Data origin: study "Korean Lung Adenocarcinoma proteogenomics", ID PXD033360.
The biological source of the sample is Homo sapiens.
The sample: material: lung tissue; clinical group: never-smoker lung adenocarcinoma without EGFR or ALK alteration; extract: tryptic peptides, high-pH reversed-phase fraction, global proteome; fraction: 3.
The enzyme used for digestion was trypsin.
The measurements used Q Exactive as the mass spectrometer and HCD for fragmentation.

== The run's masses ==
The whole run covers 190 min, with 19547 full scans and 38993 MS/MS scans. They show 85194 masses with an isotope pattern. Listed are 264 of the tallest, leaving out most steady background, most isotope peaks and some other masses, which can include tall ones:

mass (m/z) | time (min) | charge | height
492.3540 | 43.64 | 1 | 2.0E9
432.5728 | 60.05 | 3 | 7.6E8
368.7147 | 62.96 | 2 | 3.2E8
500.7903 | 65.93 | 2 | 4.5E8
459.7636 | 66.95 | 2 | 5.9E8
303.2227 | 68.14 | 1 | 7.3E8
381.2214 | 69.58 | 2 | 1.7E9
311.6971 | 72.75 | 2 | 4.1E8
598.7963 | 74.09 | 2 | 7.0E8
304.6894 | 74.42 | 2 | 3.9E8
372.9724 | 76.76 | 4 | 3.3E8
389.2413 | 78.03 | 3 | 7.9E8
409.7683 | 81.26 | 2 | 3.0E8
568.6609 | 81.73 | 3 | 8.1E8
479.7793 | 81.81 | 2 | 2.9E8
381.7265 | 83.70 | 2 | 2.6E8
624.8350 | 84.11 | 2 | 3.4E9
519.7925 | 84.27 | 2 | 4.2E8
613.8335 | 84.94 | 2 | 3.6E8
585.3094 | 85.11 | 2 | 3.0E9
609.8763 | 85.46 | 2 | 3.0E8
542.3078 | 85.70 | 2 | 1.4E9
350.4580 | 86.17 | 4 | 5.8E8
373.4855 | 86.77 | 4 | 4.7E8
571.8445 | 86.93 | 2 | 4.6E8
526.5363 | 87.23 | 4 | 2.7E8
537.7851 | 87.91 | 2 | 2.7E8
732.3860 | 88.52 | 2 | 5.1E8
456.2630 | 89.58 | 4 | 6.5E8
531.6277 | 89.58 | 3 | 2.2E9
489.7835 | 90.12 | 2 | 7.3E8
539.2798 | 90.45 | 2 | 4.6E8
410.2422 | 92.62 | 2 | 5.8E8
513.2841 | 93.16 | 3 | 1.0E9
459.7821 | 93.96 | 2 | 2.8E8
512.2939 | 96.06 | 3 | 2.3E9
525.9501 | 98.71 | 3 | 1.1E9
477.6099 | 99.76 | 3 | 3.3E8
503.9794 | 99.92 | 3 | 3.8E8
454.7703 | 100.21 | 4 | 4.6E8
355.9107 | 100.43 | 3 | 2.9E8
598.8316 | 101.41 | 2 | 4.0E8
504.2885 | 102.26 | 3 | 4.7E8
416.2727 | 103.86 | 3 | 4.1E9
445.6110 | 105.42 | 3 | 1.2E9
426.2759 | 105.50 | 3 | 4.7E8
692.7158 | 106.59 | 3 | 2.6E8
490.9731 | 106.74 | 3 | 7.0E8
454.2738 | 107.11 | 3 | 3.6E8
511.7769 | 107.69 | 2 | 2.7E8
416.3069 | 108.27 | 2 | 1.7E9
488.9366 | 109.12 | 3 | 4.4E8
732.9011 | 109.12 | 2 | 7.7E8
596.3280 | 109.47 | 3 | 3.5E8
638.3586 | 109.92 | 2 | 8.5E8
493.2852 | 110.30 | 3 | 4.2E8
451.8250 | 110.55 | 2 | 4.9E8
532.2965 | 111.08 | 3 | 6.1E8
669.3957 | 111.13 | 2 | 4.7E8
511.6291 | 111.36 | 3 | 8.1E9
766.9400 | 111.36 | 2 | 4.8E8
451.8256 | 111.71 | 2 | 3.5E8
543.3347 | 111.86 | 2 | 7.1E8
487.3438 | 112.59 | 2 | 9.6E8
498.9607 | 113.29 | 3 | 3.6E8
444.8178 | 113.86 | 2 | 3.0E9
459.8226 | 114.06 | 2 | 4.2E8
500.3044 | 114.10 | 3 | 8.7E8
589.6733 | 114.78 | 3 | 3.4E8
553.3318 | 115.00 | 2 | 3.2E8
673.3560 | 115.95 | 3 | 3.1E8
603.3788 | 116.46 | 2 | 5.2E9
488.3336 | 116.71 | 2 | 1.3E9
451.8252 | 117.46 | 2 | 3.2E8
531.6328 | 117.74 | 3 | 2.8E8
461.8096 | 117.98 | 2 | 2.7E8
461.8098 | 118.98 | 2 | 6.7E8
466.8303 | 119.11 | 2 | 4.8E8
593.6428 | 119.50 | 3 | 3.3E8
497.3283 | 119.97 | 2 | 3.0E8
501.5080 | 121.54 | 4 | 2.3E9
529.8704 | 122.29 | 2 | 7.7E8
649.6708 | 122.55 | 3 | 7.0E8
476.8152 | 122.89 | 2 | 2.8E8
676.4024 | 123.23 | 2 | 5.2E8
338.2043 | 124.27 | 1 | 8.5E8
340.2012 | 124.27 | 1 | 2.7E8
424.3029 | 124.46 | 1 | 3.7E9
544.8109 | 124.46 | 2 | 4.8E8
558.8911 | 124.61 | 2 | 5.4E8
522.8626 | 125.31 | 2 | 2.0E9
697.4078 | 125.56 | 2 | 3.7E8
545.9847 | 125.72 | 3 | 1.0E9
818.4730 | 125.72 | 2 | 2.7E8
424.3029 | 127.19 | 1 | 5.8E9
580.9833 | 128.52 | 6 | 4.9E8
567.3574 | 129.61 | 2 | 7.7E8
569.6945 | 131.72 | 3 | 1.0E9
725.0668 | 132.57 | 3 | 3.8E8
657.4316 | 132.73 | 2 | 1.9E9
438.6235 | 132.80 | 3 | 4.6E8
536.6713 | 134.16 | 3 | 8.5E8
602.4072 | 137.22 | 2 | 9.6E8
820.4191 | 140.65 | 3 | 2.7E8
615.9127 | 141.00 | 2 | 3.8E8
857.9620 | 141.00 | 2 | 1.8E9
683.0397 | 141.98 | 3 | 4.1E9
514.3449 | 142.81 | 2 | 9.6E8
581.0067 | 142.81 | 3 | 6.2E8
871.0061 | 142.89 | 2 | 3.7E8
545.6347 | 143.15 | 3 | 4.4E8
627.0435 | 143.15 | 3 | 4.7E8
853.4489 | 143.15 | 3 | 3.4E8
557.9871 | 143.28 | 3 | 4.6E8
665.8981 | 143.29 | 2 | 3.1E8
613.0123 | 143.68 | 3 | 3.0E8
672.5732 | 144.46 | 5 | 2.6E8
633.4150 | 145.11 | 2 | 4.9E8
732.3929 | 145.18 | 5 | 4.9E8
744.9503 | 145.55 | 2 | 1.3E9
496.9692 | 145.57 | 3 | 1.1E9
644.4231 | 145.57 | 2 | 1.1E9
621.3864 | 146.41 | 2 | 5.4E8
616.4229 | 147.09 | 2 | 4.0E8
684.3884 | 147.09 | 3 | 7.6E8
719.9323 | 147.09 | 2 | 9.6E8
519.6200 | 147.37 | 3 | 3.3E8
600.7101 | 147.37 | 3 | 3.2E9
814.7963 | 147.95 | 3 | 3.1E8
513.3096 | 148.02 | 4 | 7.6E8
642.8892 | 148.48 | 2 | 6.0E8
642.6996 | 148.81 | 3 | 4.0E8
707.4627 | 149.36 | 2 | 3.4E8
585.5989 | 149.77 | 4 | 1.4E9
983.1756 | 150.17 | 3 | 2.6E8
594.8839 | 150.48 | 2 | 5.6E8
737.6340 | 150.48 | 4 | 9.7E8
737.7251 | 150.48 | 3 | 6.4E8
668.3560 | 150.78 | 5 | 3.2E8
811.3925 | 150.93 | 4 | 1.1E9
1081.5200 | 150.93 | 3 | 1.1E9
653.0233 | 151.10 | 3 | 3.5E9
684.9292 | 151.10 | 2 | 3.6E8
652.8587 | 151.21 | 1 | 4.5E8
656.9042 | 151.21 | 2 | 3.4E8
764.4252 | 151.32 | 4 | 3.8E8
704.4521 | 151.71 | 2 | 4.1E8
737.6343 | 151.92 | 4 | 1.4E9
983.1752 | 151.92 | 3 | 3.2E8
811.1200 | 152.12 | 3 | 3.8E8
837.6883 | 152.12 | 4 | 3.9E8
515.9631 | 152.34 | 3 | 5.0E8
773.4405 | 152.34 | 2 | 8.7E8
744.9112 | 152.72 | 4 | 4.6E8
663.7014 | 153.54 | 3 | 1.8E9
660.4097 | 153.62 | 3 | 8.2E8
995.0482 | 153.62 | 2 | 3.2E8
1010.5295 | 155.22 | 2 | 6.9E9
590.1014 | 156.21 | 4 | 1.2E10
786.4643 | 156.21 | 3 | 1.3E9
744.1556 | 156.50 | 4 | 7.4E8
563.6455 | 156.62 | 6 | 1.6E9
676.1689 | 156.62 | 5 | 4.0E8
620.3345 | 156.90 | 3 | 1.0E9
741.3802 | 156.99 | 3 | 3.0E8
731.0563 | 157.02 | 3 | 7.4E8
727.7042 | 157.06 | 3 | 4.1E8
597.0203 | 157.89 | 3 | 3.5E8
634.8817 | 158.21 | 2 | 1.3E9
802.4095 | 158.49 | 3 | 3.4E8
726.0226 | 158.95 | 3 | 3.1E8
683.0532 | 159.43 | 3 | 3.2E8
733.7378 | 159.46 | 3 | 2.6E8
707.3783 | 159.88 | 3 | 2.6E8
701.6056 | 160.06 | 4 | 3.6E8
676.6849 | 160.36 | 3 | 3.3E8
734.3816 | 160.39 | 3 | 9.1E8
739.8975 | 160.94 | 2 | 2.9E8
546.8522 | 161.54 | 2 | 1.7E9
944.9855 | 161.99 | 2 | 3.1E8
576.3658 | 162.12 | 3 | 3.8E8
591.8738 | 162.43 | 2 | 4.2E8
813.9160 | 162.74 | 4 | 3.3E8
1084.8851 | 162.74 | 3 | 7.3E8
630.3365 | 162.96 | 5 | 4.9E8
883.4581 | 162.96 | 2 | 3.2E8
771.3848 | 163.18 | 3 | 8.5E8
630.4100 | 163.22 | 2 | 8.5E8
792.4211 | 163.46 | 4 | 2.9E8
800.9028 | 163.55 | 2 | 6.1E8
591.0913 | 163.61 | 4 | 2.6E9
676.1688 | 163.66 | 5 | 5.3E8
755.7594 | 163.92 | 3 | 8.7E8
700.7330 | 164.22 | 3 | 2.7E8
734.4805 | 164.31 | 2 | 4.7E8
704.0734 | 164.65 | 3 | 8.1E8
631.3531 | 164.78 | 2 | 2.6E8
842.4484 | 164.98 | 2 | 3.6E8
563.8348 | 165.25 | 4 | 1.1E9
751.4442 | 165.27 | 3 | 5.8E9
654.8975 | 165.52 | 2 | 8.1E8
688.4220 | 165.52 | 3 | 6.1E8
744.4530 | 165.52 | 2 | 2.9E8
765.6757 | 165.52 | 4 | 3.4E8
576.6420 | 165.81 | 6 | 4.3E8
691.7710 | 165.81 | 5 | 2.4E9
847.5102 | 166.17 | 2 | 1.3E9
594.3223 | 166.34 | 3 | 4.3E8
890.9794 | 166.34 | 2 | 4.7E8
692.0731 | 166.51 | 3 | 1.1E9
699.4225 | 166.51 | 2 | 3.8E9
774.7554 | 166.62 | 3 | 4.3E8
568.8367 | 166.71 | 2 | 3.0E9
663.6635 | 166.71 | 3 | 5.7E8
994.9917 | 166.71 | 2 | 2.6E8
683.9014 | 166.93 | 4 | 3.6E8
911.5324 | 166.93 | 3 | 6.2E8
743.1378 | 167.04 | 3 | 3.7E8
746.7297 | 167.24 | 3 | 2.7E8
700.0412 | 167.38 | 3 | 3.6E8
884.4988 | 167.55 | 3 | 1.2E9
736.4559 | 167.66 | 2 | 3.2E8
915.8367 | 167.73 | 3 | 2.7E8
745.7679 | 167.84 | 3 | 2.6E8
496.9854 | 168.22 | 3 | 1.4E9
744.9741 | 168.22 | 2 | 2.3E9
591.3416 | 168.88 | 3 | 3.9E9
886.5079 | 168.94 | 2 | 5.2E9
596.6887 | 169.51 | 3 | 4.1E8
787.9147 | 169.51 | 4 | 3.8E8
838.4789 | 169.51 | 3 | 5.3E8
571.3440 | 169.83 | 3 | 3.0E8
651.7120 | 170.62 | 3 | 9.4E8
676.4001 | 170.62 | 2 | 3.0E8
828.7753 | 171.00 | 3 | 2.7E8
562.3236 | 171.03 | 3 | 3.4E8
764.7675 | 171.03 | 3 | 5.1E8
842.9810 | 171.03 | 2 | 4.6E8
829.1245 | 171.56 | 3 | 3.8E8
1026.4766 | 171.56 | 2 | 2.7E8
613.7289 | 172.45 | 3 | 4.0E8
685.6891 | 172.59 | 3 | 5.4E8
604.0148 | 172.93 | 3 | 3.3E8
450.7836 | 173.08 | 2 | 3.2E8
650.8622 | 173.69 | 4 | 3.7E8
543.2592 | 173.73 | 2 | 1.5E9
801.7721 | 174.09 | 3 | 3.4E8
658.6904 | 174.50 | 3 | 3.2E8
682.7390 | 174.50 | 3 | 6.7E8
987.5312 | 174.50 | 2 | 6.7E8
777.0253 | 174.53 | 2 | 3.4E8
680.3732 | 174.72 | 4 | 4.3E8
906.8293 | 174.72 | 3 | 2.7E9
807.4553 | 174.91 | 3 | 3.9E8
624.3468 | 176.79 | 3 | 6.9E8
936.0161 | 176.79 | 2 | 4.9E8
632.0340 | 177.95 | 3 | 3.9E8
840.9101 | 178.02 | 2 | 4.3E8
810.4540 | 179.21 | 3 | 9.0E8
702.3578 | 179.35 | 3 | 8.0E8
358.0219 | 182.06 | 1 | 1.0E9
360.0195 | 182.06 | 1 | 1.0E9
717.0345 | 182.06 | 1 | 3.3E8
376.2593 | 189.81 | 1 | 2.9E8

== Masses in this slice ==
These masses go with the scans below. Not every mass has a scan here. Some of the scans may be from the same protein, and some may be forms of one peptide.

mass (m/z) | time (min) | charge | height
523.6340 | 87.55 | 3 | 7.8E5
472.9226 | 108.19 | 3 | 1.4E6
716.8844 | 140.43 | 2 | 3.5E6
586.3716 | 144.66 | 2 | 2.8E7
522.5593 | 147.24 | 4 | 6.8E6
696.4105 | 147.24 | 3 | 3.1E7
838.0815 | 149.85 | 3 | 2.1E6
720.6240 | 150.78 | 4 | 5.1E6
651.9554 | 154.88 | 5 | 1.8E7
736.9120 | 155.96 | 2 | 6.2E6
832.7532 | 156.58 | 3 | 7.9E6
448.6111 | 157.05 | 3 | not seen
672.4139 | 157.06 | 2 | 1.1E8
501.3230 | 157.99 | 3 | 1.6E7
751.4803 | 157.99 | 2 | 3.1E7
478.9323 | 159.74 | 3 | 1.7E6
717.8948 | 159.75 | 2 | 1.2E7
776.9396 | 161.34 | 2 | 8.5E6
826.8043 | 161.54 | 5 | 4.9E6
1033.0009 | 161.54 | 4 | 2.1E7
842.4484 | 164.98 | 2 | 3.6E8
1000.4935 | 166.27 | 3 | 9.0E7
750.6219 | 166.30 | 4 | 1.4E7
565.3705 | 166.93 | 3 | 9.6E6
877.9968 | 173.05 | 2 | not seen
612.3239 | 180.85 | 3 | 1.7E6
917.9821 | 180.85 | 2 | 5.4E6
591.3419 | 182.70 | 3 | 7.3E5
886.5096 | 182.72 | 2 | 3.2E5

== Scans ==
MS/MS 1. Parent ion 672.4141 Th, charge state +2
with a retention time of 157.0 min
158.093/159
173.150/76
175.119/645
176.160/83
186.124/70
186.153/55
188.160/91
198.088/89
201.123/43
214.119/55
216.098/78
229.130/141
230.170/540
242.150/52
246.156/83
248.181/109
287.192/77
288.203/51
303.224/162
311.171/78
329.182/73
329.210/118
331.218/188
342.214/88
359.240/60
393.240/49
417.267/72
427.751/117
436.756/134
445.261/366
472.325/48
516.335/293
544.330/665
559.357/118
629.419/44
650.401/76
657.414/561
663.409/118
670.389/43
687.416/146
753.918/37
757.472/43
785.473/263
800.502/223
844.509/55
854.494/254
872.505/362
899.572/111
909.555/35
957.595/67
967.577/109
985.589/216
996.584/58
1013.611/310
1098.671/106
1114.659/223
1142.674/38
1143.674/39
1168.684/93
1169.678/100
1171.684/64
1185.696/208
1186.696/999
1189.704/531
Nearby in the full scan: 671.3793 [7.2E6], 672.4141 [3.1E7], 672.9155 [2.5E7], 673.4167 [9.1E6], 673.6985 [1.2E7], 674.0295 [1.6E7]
Proposed sequence: (tmt)-TNVIQSLLAR (99%)
Protein: Phosphatidylinositol-3-phosphatase SAC1 (SACM1L, Q9NTJ5)
Matched peaks:
158.09	y1-NH3
175.12	y1
186.12	int. NV-CO
198.09	int. QS-H2O
201.12	int. SL
214.12	int. NV
216.10	int. QS
229.13	y2-NH3
230.17	cleaved tag
242.15	int. IQ
246.16	y2
303.22	a1
311.17	int. IQS-H2O
329.18	int. IQS
331.22	b1
342.21	y3-NH3
359.24	y3
417.27	a2
445.26	b2
472.33	y4
516.34	a3
544.33	b3
559.36	y5
629.42	a4
657.41	b4
663.41	precursor-H2O++
670.39	y6-NH3
687.42	y6
785.47	b5
800.50	y7
844.51	a6
854.49	b6-H2O
872.51	b6
899.57	y8
957.60	a7
967.58	b7-H2O
985.59	b7
996.58	y9-NH3
1013.61	y9
1098.67	b8

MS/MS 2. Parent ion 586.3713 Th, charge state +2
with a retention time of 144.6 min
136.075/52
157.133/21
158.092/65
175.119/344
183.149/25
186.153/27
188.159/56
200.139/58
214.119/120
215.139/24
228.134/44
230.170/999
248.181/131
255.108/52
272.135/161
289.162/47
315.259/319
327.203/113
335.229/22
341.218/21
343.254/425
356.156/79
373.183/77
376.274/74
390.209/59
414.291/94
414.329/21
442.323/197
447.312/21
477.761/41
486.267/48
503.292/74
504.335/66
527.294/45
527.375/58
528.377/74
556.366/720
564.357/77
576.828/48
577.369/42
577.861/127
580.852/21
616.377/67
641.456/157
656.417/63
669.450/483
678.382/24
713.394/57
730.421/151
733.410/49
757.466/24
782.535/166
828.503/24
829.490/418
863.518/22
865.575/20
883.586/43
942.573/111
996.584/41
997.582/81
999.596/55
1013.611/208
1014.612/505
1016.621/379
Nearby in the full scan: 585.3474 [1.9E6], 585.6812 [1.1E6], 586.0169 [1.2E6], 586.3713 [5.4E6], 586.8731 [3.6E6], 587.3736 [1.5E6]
Proposed sequence: (tmt)-IVNILTNR (99%)
Protein: Annexin A2 (ANXA2, P07355)
Matched peaks:
158.09	y1-NH3
175.12	y1
200.14	int. NI-CO
214.12	int. VN
215.14	int. LT
228.13	int. NI
230.17	cleaved tag
272.14	y2-NH3
289.16	y2
315.26	a1
327.20	int. VNI
341.22	int. NIL
343.25	b1
373.18	y3-NH3
390.21	y3
414.33	a2
442.32	b2
486.27	y4-NH3
503.29	y4
556.37	b3
577.37	precursor-H2O++
577.86	precursor-NH3++
616.38	y5
641.46	a4
669.45	b4
713.39	y6-NH3
730.42	y6
782.54	b5
829.49	y7
865.58	b6-H2O
883.59	b6

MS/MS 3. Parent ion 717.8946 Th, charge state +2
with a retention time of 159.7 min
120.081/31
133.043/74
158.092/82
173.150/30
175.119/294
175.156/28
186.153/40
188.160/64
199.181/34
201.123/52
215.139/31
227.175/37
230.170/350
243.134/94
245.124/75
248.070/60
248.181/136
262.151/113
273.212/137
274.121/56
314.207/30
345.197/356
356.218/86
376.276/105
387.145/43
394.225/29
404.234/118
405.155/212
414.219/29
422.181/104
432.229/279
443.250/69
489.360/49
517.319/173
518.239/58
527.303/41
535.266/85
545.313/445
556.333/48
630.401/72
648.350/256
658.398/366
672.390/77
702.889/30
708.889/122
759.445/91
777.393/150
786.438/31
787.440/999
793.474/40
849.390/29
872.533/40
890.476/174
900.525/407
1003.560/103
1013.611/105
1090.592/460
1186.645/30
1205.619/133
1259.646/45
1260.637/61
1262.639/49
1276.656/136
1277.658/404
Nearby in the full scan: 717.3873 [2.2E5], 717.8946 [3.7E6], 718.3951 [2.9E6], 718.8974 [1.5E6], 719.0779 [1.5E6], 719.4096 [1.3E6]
Proposed sequence: (tmt)-DSLIEIIC(cam)SR (99%)
Protein: Annexin A2 (ANXA2, P07355) (or a close relative)
Matched peaks:
133.04	immonium C(cam)
158.09	y1-NH3
175.12	y1
199.18	int. LI-CO
201.12	int. SL
215.14	int. IE-CO
227.18	int. LI
230.17	cleaved tag
243.13	int. IE
245.12	y2-NH3
248.07	int. C(cam)S
262.15	y2
274.12	int. IC(cam)
314.21	int. SLI
345.20	b1
356.22	int. LIE
404.23	a2
405.16	y3-NH3
414.22	b2-H2O
422.18	y3
432.23	b2
443.25	int. SLIE
517.32	a3
518.24	y4-NH3
527.30	b3-H2O
535.27	y4
545.31	b3
630.40	a4
648.35	y5
658.40	b4
708.89	precursor-H2O++
759.45	a5
777.39	y6
787.44	b5
872.53	a6
890.48	y7
900.53	b6
1003.56	y8
1013.61	b7
1090.59	y9

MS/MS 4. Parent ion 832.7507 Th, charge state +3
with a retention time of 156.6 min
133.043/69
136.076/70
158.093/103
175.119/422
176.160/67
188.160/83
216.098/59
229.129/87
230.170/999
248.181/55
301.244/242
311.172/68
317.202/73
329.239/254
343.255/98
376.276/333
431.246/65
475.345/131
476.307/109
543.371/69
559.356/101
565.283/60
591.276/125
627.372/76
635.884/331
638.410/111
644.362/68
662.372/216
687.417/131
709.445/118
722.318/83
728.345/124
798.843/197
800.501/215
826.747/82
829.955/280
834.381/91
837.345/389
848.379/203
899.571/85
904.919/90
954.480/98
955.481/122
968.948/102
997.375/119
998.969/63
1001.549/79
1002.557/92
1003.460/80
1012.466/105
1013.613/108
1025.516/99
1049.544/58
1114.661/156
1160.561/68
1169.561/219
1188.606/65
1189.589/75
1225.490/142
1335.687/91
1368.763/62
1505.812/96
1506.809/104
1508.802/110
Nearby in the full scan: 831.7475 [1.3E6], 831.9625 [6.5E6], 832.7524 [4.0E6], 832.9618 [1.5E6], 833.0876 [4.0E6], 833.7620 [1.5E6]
Proposed sequence: (tmt)-SNC(cam)MDC(cam)LDRTNVIQSLLAR as its M+1 isotope (99%)
Protein: Phosphatidylinositol-3-phosphatase SAC1 (SACM1L, Q9NTJ5)
Matched peaks:
133.04	immonium C(cam)
158.09	y1-NH3
175.12	y1
216.10	int. TN
229.13	y2-NH3
230.17	cleaved tag
317.20	b1
431.25	b2
559.36	y5
591.28	b3
627.37	y11-NH3++
635.88	y11++
687.42	y6
722.32	b4
798.84	b11++
800.50	y7
826.75	precursor-NH3+++
829.96	y14++
837.35	b5
848.38	b12++
899.57	y8
904.92	b13++
968.95	b14++
997.38	b6
1003.46	b15-H2O++
1012.47	b15++
1013.61	y9
1114.66	y10
1225.49	b8
1368.76	y12-NH3

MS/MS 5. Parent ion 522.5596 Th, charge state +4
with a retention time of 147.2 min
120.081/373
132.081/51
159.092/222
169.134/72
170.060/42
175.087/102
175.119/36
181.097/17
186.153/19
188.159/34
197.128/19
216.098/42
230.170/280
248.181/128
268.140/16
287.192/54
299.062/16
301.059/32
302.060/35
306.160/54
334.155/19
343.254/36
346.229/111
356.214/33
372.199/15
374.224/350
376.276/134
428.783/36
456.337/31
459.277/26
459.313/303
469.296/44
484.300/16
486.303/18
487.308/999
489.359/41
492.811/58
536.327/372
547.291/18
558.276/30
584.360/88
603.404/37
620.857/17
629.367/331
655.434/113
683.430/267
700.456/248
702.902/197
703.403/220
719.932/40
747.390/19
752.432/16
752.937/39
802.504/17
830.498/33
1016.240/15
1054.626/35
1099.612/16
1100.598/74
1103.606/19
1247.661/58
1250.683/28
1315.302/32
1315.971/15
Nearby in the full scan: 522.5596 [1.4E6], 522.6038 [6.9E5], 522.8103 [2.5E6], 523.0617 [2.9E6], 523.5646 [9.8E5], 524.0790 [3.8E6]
Proposed sequence: (tmt)-GSIPVFWSQRPNLK(tmt) (99%)
Protein: Phosphatidylinositol-3-phosphatase SAC1 (SACM1L, Q9NTJ5)
Matched peaks:
120.08	immonium F
159.09	immonium W
169.13	int. PV-CO
197.13	int. PV
216.10	int. SQ
230.17	cleaved tag
287.19	b1
306.16	int. FW-CO
334.16	int. FW
346.23	a2
356.21	b2-H2O
372.20	int. SQR
374.22	b2
376.28	y1
428.78	y5++
459.31	a3
469.30	b3-H2O
484.30	y6-NH3++
487.31	b3
489.36	y2
492.81	y6++
536.33	y7++
558.28	int. WSQR
584.36	b4
603.40	y3
620.86	y8-NH3++
629.37	y8++
655.43	a5
683.43	b5
700.46	y4
702.90	y9++
703.40	y9++ isotope
752.43	y10++
802.50	a6
830.50	b6
1054.63	y7-NH3
1103.61	b8

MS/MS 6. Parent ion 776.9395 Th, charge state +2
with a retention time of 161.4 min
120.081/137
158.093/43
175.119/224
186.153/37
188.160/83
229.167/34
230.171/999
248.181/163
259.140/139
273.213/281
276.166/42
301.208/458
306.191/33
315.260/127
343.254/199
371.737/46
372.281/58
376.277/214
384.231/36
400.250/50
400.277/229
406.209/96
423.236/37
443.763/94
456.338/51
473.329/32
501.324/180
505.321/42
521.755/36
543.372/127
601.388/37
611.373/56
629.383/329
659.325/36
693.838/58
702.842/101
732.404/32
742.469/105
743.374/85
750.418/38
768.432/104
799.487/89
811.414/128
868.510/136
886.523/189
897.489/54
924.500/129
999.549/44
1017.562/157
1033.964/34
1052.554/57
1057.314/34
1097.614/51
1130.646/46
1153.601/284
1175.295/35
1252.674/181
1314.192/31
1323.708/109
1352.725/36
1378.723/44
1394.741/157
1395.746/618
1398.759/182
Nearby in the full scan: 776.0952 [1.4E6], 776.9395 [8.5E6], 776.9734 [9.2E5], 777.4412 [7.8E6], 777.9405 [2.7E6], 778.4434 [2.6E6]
Proposed sequence: (tmt)-AVTQLGSMLFTR (99%)
Protein: O-phosphoseryl-tRNA(Sec) selenium transferase (SEPSECS, Q9HD40)
Matched peaks:
120.08	immonium F
158.09	y1-NH3
175.12	y1
230.17	cleaved tag
259.14	y2-NH3
273.21	a1
276.17	y2
301.21	b1
372.28	a2
400.28	b2
406.21	y7++
423.24	y3
473.33	a3
501.32	b3
601.39	a4
611.37	b4-H2O
629.38	b4
742.47	b5
768.43	precursor-NH3++
799.49	b6
811.41	y7
868.51	b7-H2O
886.52	b7
924.50	y8
999.55	b8-H2O
1017.56	b8
1052.55	y9
1130.65	b9
1153.60	y10
1252.67	y11

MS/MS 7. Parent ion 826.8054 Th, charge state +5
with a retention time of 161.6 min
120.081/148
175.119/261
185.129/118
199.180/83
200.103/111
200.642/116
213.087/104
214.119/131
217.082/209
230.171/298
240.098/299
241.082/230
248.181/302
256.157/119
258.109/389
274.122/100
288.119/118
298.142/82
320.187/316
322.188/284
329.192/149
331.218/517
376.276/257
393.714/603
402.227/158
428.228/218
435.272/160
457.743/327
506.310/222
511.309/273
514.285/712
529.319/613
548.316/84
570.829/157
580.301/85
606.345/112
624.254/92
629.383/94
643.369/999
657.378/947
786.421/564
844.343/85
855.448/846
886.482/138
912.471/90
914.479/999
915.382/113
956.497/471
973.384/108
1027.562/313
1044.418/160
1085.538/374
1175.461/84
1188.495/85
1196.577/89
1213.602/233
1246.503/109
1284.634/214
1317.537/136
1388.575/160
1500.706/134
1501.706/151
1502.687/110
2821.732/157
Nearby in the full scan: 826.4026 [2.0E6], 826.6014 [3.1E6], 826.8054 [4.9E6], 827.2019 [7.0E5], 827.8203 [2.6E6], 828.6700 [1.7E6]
Proposed sequence: (tmt)-TPTQEQLLAAAMAAARGEDEDEVSEAQETPDHAIFR as its M+3 isotope (90%)
Protein: Adipocyte enhancer-binding protein 1 (AEBP1, Q8IUX7)
Matched peaks:
120.08	immonium F
175.12	y1
185.13	int. LA
200.10	int. AQ
213.09	int. PD
214.12	int. AAA
217.08	int. SE
230.17	cleaved tag
240.10	int. QE-H2O
258.11	int. QE
274.12	int. AAM
288.12	int. SEA
322.19	y2
331.22	b1
428.23	y7++
435.27	y3
506.31	y4
511.31	b3-H2O
529.32	b3
629.38	a4
643.37	y5
657.38	b4
786.42	b5
855.45	y7
886.48	a6
914.48	b6
956.50	y8
1027.56	b7
1085.54	y9
1196.58	y10-NH3
1213.60	y10
1284.63	y11
1500.71	y13
1501.71	y13 isotope

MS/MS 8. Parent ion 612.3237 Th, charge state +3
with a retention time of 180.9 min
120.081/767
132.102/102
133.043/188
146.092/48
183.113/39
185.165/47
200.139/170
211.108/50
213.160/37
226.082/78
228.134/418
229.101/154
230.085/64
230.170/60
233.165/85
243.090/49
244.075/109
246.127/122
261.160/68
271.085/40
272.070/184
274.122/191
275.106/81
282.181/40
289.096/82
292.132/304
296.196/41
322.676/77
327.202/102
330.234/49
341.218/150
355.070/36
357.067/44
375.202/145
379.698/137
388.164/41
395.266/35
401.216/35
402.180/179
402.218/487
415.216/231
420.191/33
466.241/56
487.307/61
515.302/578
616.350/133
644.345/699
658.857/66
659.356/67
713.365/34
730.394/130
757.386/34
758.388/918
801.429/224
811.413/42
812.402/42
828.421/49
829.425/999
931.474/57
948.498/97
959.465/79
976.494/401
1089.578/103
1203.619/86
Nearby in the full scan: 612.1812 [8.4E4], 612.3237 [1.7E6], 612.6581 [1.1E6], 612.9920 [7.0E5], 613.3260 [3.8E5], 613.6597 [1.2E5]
Proposed sequence: (tmt)-GDLENAFLNLVQC(cam)I (99%)
Protein: Annexin A2 (ANXA2, P07355)
Matched peaks:
120.08	immonium F
132.10	y1
133.04	immonium C(cam)
185.17	int. LV-CO
200.14	int. LN-CO
213.16	int. LV
228.13	int. LN
230.17	cleaved tag
233.17	int. FL-CO
261.16	int. FL
274.12	y2-H2O
289.10	int. QC(cam)
292.13	y2
327.20	int. NLV
341.22	int. LNL
375.20	int. FLN
388.16	int. VQC(cam)
402.18	y3-H2O
402.22	b2
420.19	y3
487.31	a3
515.30	b3
616.35	a4
644.35	b4
730.39	a5
758.39	b5
801.43	a6
811.41	b6-H2O
812.40	b6-NH3
829.43	b6
948.50	a7
959.47	b7-NH3
976.49	b7
1089.58	b8
1203.62	b9

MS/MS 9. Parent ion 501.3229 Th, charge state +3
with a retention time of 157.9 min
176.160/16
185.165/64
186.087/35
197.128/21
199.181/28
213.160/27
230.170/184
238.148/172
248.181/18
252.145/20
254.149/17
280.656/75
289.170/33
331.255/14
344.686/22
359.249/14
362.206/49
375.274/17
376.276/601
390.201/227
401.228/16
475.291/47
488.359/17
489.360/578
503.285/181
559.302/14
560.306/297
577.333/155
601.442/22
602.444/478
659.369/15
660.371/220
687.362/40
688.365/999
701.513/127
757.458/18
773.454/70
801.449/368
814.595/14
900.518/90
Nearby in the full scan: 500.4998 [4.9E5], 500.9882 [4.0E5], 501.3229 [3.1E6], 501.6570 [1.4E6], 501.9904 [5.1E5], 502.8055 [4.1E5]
Proposed sequence: (tmt)-C(cam)IGQIVLLK(tmt) (99%)
Protein: WD repeat-containing protein 1 (WDR1, O75083)
Matched peaks:
185.17	int. IV-CO
186.09	int. GQ
213.16	int. IV
230.17	cleaved tag
359.25	y1-NH3
362.21	a1
376.28	y1
390.20	b1
475.29	a2
489.36	y2
503.29	b2
560.31	b3
602.44	y3
660.37	a4
688.37	b4
701.51	y4
773.45	a5
801.45	b5
814.60	y5
900.52	b6

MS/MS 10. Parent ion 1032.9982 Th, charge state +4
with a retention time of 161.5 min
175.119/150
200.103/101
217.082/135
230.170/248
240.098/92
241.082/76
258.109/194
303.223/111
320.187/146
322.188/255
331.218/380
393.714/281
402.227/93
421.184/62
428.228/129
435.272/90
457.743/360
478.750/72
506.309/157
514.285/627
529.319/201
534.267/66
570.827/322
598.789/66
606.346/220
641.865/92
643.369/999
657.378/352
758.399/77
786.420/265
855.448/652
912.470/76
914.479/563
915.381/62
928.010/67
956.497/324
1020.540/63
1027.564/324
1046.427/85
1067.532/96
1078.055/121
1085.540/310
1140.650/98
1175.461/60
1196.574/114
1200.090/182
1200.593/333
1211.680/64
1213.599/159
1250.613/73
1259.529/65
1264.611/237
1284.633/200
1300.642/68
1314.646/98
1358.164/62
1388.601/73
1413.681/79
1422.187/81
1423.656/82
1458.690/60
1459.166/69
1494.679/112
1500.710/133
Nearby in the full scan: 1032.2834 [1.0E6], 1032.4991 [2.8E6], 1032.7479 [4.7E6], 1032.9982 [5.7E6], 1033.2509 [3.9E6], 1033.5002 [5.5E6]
Proposed sequence: (tmt)-TPTQEQLLAAAMAAARGEDEDEVSEAQETPDHAIFR as its M+2 isotope (99%)
Protein: Adipocyte enhancer-binding protein 1 (AEBP1, Q8IUX7)
Matched peaks:
175.12	y1
200.10	int. AQ
217.08	int. SE
230.17	cleaved tag
240.10	int. QE-H2O
258.11	int. QE
303.22	a1
322.19	y2
331.22	b1
421.18	int. PDHA
428.23	y7++
435.27	y3
478.75	y8++
506.31	y4
529.32	b3
534.27	y9-H2O++
598.79	y10-NH3++
643.37	y5
657.38	b4
758.40	y6
786.42	b5
855.45	y7
914.48	b6
956.50	y8
1020.54	b18++
1027.56	b7
1067.53	y9-H2O
1078.06	b19++
1085.54	y9
1140.65	b8
1196.57	y10-NH3
1200.09	b21++
1200.59	b21++ isotope
1211.68	b9
1213.60	y10
1264.61	b22++
1284.63	y11
1413.68	y12
1422.19	b25++
1500.71	y13

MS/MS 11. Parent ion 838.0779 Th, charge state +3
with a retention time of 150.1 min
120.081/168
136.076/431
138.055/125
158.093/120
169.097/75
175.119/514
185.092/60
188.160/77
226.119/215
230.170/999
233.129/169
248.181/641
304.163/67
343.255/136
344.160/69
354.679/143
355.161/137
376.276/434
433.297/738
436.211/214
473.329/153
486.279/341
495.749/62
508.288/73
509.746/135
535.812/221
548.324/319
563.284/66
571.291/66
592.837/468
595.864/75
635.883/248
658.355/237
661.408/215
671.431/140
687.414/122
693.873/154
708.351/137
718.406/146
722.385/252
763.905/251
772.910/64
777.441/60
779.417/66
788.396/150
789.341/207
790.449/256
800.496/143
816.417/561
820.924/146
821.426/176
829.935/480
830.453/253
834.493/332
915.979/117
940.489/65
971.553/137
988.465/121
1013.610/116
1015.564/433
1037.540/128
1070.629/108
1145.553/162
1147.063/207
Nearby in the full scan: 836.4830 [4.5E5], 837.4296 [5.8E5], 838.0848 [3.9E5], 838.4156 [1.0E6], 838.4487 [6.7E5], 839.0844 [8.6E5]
Proposed sequence: (tmt)-SN(deam)C(cam)M(ox)DC(cam)LDRTNVIQSLLAR (40%); (tmt)-SNC(cam)M(ox)DC(cam)LDRTNVIQSLLAR as its M+1 isotope (15%)
A deamidated peptide is hard to tell from a heavier isotope of the unmodified one.
Protein: Phosphatidylinositol-3-phosphatase SAC1 (SACM1L, Q9NTJ5), if the peptide is right
Matched peaks, taking the likeliest candidate:
158.09	y1-NH3
175.12	y1
230.17	cleaved tag
635.88	y11++
687.41	y6
800.50	y7
1013.61	y9

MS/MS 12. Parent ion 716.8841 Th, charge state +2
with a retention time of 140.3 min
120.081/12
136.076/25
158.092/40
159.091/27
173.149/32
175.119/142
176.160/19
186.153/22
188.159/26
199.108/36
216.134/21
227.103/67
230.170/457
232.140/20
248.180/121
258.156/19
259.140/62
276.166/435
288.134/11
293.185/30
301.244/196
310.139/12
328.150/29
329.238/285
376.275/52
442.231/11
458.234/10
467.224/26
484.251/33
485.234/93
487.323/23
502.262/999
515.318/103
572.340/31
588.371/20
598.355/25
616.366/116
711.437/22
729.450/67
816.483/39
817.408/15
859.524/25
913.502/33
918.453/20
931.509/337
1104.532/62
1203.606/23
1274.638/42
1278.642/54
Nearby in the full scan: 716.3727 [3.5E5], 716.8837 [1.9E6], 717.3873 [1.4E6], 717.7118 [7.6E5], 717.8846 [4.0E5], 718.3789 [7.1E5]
Proposed sequence: (tmt)-VWTLSDPETR (99%)
Protein: WD repeat-containing protein 1 (WDR1, O75083)
Matched peaks:
158.09	y1-NH3
159.09	immonium W
175.12	y1
199.11	int. PE-CO
227.10	int. PE
230.17	cleaved tag
258.16	y2-H2O
259.14	y2-NH3
276.17	y2
288.13	int. WT
301.24	a1
310.14	int. PET-H2O
328.15	int. PET
329.24	b1
484.25	y4-H2O
485.23	y4-NH3
487.32	a2
502.26	y4
515.32	b2
588.37	a3
598.36	b3-H2O
616.37	b3
711.44	b4-H2O
729.45	b4
816.48	b5
817.41	y7
913.50	b6-H2O
918.45	y8
931.51	b6
1104.53	y9

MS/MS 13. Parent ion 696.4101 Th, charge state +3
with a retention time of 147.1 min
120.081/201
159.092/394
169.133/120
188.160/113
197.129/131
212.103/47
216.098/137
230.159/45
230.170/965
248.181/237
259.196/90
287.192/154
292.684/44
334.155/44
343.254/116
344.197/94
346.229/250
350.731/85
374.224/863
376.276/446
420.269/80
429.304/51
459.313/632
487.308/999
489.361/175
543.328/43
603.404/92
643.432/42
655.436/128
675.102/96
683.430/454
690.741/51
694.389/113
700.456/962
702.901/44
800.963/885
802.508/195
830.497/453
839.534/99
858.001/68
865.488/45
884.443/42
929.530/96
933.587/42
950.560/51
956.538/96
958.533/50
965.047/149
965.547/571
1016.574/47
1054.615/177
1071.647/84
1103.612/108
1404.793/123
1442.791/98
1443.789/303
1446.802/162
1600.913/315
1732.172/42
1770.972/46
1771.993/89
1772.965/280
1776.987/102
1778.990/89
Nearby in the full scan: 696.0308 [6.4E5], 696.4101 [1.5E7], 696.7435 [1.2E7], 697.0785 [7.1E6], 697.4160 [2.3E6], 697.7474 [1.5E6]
Same neutral mass as scan 5, in a different charge state and at about the same time. Shared peaks include scan 5's b5, b6, b8, y1, y2, y3, y4 and y9++.
Proposed sequence: (tmt)-GSIPVFWSQRPNLK(tmt) (99%)
Protein: Phosphatidylinositol-3-phosphatase SAC1 (SACM1L, Q9NTJ5)
Matched peaks:
120.08	immonium F
159.09	immonium W
169.13	int. PV-CO
197.13	int. PV
212.10	int. PN
216.10	int. SQ
230.17	cleaved tag
259.20	a1
287.19	b1
334.16	int. FW
344.20	int. PVF
346.23	a2
350.73	y4++
374.22	b2
376.28	y1
420.27	y5-NH3++
459.31	a3
487.31	b3
489.36	y2
603.40	y3
655.44	a5
683.43	b5
690.74	precursor-NH3+++
694.39	b10++
700.46	y4
702.90	y9++
800.96	y11++
802.51	a6
830.50	b6
839.53	y5-NH3
1016.57	b7
1054.62	y7-NH3
1071.65	y7
1103.61	b8
1404.79	y9
1600.91	y11

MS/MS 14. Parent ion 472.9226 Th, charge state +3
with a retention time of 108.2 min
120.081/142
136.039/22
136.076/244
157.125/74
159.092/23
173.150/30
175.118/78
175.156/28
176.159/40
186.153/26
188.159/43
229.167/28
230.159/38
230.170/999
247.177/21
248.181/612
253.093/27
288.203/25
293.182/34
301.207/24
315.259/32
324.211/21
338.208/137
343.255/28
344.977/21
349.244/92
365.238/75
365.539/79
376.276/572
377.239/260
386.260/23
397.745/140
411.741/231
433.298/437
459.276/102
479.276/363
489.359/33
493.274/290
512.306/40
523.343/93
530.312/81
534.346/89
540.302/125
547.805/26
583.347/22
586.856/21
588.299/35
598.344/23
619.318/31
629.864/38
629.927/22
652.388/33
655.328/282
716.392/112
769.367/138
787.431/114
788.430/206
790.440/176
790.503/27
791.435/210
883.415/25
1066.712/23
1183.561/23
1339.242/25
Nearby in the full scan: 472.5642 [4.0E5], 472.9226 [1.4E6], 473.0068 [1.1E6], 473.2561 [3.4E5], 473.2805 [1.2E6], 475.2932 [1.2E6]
Proposed sequence: (tmt)-FYDNNTGK(tmt) (99%)
Protein: Striatin (STRN, O43815)
Matched peaks:
120.08	immonium F
136.08	immonium Y
230.17	cleaved tag
349.24	a1
376.28	y1
377.24	b1
433.30	y2
512.31	a2
534.35	y3
540.30	b2
655.33	b3
769.37	b4
883.42	b5

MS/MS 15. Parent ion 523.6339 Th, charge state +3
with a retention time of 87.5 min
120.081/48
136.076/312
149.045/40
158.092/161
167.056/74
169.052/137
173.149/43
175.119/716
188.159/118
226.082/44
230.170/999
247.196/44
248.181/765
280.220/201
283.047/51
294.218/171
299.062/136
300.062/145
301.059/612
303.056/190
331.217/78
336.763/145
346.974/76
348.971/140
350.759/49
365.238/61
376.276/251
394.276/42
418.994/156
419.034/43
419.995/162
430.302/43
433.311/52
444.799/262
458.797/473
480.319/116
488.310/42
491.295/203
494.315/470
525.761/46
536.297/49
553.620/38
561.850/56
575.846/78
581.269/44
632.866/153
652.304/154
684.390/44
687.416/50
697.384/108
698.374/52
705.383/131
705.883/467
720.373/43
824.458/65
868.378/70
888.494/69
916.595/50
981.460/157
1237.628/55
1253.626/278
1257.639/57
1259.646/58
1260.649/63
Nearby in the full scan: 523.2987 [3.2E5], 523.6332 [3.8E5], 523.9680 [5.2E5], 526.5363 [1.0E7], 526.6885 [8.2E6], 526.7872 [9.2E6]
Proposed sequence: (tmt)-K(tmt)LSEAYNER as its M+1 isotope (99%)
Protein: O-phosphoseryl-tRNA(Sec) selenium transferase (SEPSECS, Q9HD40)
Matched peaks:
136.08	immonium Y
158.09	y1-NH3
175.12	y1
230.17	cleaved tag
294.22	b1++
350.76	b2++
394.28	b3++
458.80	b4++
494.32	b5++
575.85	b6++
581.27	y4
632.87	b7++
652.30	y5
697.38	b8++
868.38	y7
981.46	y8

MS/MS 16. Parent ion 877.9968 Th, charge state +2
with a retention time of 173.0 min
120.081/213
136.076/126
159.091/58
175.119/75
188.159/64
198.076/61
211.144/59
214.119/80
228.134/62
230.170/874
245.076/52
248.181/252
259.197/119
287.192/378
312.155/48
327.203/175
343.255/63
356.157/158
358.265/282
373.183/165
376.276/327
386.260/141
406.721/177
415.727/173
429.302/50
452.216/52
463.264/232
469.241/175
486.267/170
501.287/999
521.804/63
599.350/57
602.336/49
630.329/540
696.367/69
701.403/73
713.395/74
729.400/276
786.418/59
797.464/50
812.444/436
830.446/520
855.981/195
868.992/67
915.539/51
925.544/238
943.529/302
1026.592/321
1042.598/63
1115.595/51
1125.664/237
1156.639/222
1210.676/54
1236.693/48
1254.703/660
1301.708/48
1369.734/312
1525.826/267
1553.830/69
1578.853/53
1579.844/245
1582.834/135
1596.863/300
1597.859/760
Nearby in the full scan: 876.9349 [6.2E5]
Proposed sequence: (tmt)-GVDEVTIVNILTN(-nh3)R (75%)
Protein: Annexin A2 (ANXA2, P07355), if the peptide is right
Matched peaks:
175.12	y1
214.12	int. VN
228.13	int. NI
230.17	cleaved tag
245.08	int. DE
259.20	a1
287.19	b1
312.16	int. LTN(-nh3)
327.20	int. IVN
356.16	y3-NH3
358.27	a2
373.18	y3
386.26	b2
469.24	y4-NH3
486.27	y4
501.29	b3
599.35	y5
602.34	a4
630.33	b4
696.37	y6-NH3
701.40	a5
713.40	y6
729.40	b5
830.45	b6
868.99	precursor-H2O++
915.54	a7
925.54	y8
943.53	b7
1026.59	y9
1042.60	b8
1125.66	y10
1156.64	b9
1236.69	y11-H2O
1254.70	y11
1369.73	y12

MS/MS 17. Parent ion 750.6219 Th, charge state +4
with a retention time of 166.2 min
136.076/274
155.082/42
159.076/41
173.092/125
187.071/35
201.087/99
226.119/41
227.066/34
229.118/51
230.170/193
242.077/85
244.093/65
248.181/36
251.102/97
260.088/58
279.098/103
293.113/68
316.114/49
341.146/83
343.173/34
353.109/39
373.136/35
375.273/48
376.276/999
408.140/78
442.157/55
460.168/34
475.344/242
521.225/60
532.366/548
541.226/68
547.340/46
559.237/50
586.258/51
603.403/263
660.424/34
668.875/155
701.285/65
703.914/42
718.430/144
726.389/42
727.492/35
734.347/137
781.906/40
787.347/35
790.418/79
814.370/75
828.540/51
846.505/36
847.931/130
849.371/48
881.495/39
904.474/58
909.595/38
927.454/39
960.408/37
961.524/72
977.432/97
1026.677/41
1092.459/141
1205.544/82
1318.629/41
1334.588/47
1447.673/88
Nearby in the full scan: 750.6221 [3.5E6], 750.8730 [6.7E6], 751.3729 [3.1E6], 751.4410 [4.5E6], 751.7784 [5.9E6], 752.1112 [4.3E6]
Proposed sequence: AEDGSVIDYELIDQDARDLYDAGVK(tmt) (99%)
Protein: Annexin A2 (ANXA2, P07355)
Matched peaks:
136.08	immonium Y
159.08	int. DA-CO
173.09	a2
187.07	int. DA
201.09	b2
229.12	int. ID
230.17	cleaved tag
242.08	int. DGS-H2O
244.09	int. DQ
251.10	int. DY-CO
260.09	int. DGS
279.10	int. DY
293.11	int. YE
316.11	b3
343.17	int. DAR
373.14	b4
376.28	y1
408.14	int. DYE
442.16	b5-H2O
460.17	b5
475.34	y2
521.23	int. IDYE
532.37	y3
541.23	b6-H2O
559.24	b6
603.40	y4
668.88	y10++
718.43	y5
726.39	y11++
781.91	y12-NH3++
787.35	b8
790.42	y12++
847.93	y13++
881.50	y6
904.47	y14++

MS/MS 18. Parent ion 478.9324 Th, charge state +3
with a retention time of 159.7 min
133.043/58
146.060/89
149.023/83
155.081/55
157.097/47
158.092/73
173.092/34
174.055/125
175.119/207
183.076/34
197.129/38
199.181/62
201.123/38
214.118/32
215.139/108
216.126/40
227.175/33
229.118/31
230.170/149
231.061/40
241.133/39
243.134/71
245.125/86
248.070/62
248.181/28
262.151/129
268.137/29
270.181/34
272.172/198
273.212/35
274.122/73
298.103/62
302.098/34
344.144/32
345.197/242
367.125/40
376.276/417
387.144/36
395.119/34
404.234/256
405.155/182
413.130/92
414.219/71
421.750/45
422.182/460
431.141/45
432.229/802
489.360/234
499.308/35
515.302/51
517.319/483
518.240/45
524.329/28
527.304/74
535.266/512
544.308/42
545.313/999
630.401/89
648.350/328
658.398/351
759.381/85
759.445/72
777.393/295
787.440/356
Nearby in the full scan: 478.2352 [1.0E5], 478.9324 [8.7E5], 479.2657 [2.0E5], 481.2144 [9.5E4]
The same neutral mass as scan 3, at another charge and at about the same time. Shared peaks include that scan's b4, b5, y1, y2, y3, y4, y5 and y6.
Proposed sequence: (tmt)-DSLIEIIC(cam)SR (99%)
Protein: Annexin A2 (ANXA2, P07355) (or a close relative)
Matched peaks:
133.04	immonium C(cam)
158.09	y1-NH3
175.12	y1
199.18	int. LI-CO
201.12	int. SL
215.14	int. IE-CO
227.18	int. LI
230.17	cleaved tag
243.13	int. IE
245.13	y2-NH3
248.07	int. C(cam)S
262.15	y2
268.14	y4++
274.12	int. IC(cam)
345.20	b1
404.23	a2
405.16	y3-NH3
414.22	b2-H2O
422.18	y3
432.23	b2
517.32	a3
518.24	y4-NH3
527.30	b3-H2O
535.27	y4
545.31	b3
630.40	a4
648.35	y5
658.40	b4
759.38	y6-H2O
759.45	a5
777.39	y6
787.44	b5

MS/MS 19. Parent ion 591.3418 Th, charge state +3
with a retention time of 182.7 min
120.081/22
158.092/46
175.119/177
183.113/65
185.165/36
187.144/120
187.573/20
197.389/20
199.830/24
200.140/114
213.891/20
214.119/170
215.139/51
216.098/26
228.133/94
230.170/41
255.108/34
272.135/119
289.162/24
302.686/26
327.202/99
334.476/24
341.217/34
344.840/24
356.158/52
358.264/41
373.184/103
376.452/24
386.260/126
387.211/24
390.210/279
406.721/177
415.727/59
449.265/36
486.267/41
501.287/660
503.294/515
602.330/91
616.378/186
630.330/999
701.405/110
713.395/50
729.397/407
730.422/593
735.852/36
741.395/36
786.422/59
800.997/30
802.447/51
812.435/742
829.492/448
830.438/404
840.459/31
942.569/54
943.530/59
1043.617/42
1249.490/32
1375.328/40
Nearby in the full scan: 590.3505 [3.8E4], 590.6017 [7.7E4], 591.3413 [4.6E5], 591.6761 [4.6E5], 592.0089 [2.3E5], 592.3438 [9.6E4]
Relative to scan 2, this peptide measures about 600.28 Da heavier. Recurring here: scan 2's y1, y2, y3, y4, y5, y6 and y7. Shifted by that mass: scan 2's b1 to 943.53 (b7 here).
Proposed sequence: (tmt)-GVDEVTIVNILTNR (99%)
Protein: Annexin A2 (ANXA2, P07355)
Matched peaks:
158.09	y1-NH3
175.12	y1
187.14	int. TI-CO
200.14	int. NI-CO
214.12	int. VN
215.14	int. TI
216.10	int. TN
228.13	int. NI
230.17	cleaved tag
272.14	y2-NH3
289.16	y2
327.20	int. IVN
341.22	int. NIL
358.26	a2
373.18	y3-NH3
386.26	b2
390.21	y3
486.27	y4-NH3
501.29	b3
503.29	y4
602.33	a4
616.38	y5
630.33	b4
701.41	a5
713.40	y6-NH3
729.40	b5
730.42	y6
802.45	a6
812.44	b6-H2O
829.49	y7
830.44	b6
942.57	y8
943.53	b7
1043.62	y9

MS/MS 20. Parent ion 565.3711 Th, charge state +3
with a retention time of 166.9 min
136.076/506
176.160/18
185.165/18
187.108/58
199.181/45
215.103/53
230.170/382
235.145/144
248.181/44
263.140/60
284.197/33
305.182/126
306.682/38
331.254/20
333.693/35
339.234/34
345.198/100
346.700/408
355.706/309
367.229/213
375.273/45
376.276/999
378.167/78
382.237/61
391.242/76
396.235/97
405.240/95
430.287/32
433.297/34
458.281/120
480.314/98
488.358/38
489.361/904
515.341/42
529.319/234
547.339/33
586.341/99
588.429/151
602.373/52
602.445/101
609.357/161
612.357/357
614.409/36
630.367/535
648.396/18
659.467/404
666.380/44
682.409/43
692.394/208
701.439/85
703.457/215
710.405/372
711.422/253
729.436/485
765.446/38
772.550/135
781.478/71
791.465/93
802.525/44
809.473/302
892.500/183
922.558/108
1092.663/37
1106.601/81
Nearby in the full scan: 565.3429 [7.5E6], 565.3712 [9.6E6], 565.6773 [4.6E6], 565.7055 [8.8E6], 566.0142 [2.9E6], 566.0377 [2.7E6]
Proposed sequence: (tmt)-HLETVILGLLK(tmt) (99%)
Protein: Annexin A2 (ANXA2, P07355) (or a close relative)
Matched peaks:
230.17	cleaved tag
284.20	int. ILG
305.18	b3++
339.23	a1
346.70	b4-H2O++
355.71	b4++
367.23	b1
376.28	y1
396.24	b5-H2O++
405.24	b5++
480.31	b2
489.36	y2
602.45	y3
609.36	b3
659.47	y4
682.41	a4
692.39	b4-H2O
710.41	b4
772.55	y5
781.48	a5
791.47	b5-H2O
809.47	b5
922.56	b6
1092.66	b8

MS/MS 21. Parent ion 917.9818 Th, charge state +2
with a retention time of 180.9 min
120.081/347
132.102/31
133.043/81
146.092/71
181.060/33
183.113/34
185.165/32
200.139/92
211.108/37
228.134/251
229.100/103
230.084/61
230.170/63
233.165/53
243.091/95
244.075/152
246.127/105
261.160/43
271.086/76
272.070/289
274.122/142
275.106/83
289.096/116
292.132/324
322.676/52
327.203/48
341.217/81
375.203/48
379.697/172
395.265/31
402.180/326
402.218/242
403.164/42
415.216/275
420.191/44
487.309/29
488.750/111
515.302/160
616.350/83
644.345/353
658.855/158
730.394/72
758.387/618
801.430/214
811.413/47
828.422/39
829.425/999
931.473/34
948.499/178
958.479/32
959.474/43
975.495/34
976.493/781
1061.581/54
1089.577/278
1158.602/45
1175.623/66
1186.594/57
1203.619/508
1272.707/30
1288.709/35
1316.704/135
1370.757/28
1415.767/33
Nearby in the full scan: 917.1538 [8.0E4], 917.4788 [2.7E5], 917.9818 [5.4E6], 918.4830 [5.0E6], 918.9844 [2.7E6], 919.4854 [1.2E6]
The same neutral mass as scan 8, at another charge and at about the same time. Recurring here: that scan's b5, b6, b7, b8, b9, y1, y2 and y3.
Proposed sequence: (tmt)-GDLENAFLNLVQC(cam)I (99%)
Protein: Annexin A2 (ANXA2, P07355)
Matched peaks:
120.08	immonium F
132.10	y1
133.04	immonium C(cam)
200.14	int. LN-CO
228.13	int. LN
230.17	cleaved tag
233.17	int. FL-CO
261.16	int. FL
274.12	y2-H2O
289.10	int. QC(cam)
292.13	y2
327.20	int. NLV
341.22	int. LNL
375.20	int. FLN
402.18	y3-H2O
402.22	b2
403.16	y3-NH3
420.19	y3
487.31	a3
515.30	b3
616.35	a4
644.35	b4
730.39	a5
758.39	b5
801.43	a6
811.41	b6-H2O
829.43	b6
948.50	a7
958.48	b7-H2O
959.47	b7-NH3
976.49	b7
1061.58	a8
1089.58	b8
1175.62	a9
1186.59	b9-NH3
1203.62	b9
1288.71	a10
1316.70	b10
1415.77	b11

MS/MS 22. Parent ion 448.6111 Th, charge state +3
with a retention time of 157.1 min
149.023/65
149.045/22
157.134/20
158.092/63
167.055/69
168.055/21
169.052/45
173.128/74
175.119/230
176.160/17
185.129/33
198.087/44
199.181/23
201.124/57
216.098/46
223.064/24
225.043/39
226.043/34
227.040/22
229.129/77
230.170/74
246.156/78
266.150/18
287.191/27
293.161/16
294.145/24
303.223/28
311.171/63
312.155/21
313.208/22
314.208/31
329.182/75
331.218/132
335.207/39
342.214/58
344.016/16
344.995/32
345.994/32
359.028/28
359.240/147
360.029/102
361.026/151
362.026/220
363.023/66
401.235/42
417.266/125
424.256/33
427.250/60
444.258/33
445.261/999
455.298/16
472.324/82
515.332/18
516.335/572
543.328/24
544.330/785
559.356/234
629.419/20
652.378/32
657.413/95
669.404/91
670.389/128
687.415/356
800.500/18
Same neutral mass as scan 1, in a different charge state and at about the same time. Recurring here: scan 1's b4, y1, y2, y3, y4, y5, y6 and y7.
Proposed sequence: (tmt)-TNVIQSLLAR (99%)
Protein: Phosphatidylinositol-3-phosphatase SAC1 (SACM1L, Q9NTJ5)
Matched peaks:
157.13	int. LA-CO
158.09	y1-NH3
173.13	int. SL-CO
175.12	y1
185.13	int. LA
198.09	int. QS-H2O
201.12	int. SL
216.10	int. QS
229.13	y2-NH3
230.17	cleaved tag
246.16	y2
303.22	a1
311.17	int. IQS-H2O
314.21	int. SLL
329.18	int. IQS
331.22	b1
335.21	y6-H2O++
342.21	y3-NH3
359.24	y3
417.27	a2
427.25	b2-H2O
445.26	b2
455.30	y4-NH3
472.32	y4
516.34	a3
544.33	b3
559.36	y5
629.42	a4
657.41	b4
669.40	y6-H2O
670.39	y6-NH3
687.42	y6
800.50	y7

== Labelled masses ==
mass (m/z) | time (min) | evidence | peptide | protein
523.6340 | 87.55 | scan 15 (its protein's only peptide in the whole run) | (tmt)-K(tmt)LSEAYNER as its M+1 isotope | SEPSECS (rests on one peptide)
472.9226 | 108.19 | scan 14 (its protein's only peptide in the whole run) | (tmt)-FYDNNTGK(tmt) | STRN (rests on one peptide)
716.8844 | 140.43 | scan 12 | (tmt)-VWTLSDPETR | WDR1
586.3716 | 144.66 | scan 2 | (tmt)-IVNILTNR | ANXA2
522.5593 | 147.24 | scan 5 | (tmt)-GSIPVFWSQRPNLK(tmt) | SACM1L
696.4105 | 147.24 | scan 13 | (tmt)-GSIPVFWSQRPNLK(tmt) | SACM1L
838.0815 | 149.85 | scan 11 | (tmt)-SN(deam)C(cam)M(ox)DC(cam)LDRTNVIQSLLAR (only a guess) | SACM1L, if the peptide is right
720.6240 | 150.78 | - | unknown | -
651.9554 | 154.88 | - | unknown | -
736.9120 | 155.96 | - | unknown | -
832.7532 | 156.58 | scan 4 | (tmt)-SNC(cam)MDC(cam)LDRTNVIQSLLAR as its M+1 isotope | SACM1L
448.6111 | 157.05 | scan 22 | (tmt)-TNVIQSLLAR | SACM1L
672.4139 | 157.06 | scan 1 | (tmt)-TNVIQSLLAR | SACM1L
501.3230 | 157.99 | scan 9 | (tmt)-C(cam)IGQIVLLK(tmt) | WDR1
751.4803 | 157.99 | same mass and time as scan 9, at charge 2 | (tmt)-C(cam)IGQIVLLK(tmt) | WDR1
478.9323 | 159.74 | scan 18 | (tmt)-DSLIEIIC(cam)SR | ANXA2 (or a close relative)
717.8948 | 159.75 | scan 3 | (tmt)-DSLIEIIC(cam)SR | ANXA2 (or a close relative)
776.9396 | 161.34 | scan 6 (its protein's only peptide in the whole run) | (tmt)-AVTQLGSMLFTR | SEPSECS (rests on one peptide)
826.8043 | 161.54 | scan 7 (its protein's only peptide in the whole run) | (tmt)-TPTQEQLLAAAMAAARGEDEDEVSEAQETPDHAIFR as its M+3 isotope | AEBP1 (rests on one peptide)
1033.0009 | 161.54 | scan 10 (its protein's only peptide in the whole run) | (tmt)-TPTQEQLLAAAMAAARGEDEDEVSEAQETPDHAIFR as its M+2 isotope | AEBP1 (rests on one peptide)
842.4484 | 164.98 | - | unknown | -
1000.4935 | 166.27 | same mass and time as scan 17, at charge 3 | AEDGSVIDYELIDQDARDLYDAGVK(tmt) | ANXA2
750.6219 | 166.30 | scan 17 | AEDGSVIDYELIDQDARDLYDAGVK(tmt) | ANXA2
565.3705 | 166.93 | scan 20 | (tmt)-HLETVILGLLK(tmt) | ANXA2 (or a close relative)
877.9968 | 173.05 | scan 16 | (tmt)-GVDEVTIVNILTN(-nh3)R (uncertain) | ANXA2, if the peptide is right
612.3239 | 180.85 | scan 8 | (tmt)-GDLENAFLNLVQC(cam)I | ANXA2
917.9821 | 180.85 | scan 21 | (tmt)-GDLENAFLNLVQC(cam)I | ANXA2
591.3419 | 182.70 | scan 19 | (tmt)-GVDEVTIVNILTNR | ANXA2
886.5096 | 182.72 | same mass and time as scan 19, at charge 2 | (tmt)-GVDEVTIVNILTNR | ANXA2

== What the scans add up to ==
- Scans 1, 4, 5, 13 and 22: 3 peptides of Phosphatidylinositol-3-phosphatase SAC1 (SACM1L, Q9NTJ5). These scans cover residues 258-271 and 387-405 of its 587 residues. Scan 11 may belong here too.
- Scans 2, 3, 8, 17, 18, 19, 20 and 21: 6 peptides of Annexin A2 (ANXA2, P07355). These scans cover residues 50-63, 94-104, 126-135, 180-204 and 250-263 of its 339 residues. 2 of the peptides could also come from a close relative. Scan 16 may belong here too.
- Scans 6 and 15: 2 peptides of O-phosphoseryl-tRNA(Sec) selenium transferase (SEPSECS, Q9HD40). These scans cover residues 354-362 and 387-398 of its 501 residues.
- Scans 9 and 12: 2 peptides of WD repeat-containing protein 1 (WDR1, O75083). These scans cover residues 425-433 and 558-567 of its 606 residues.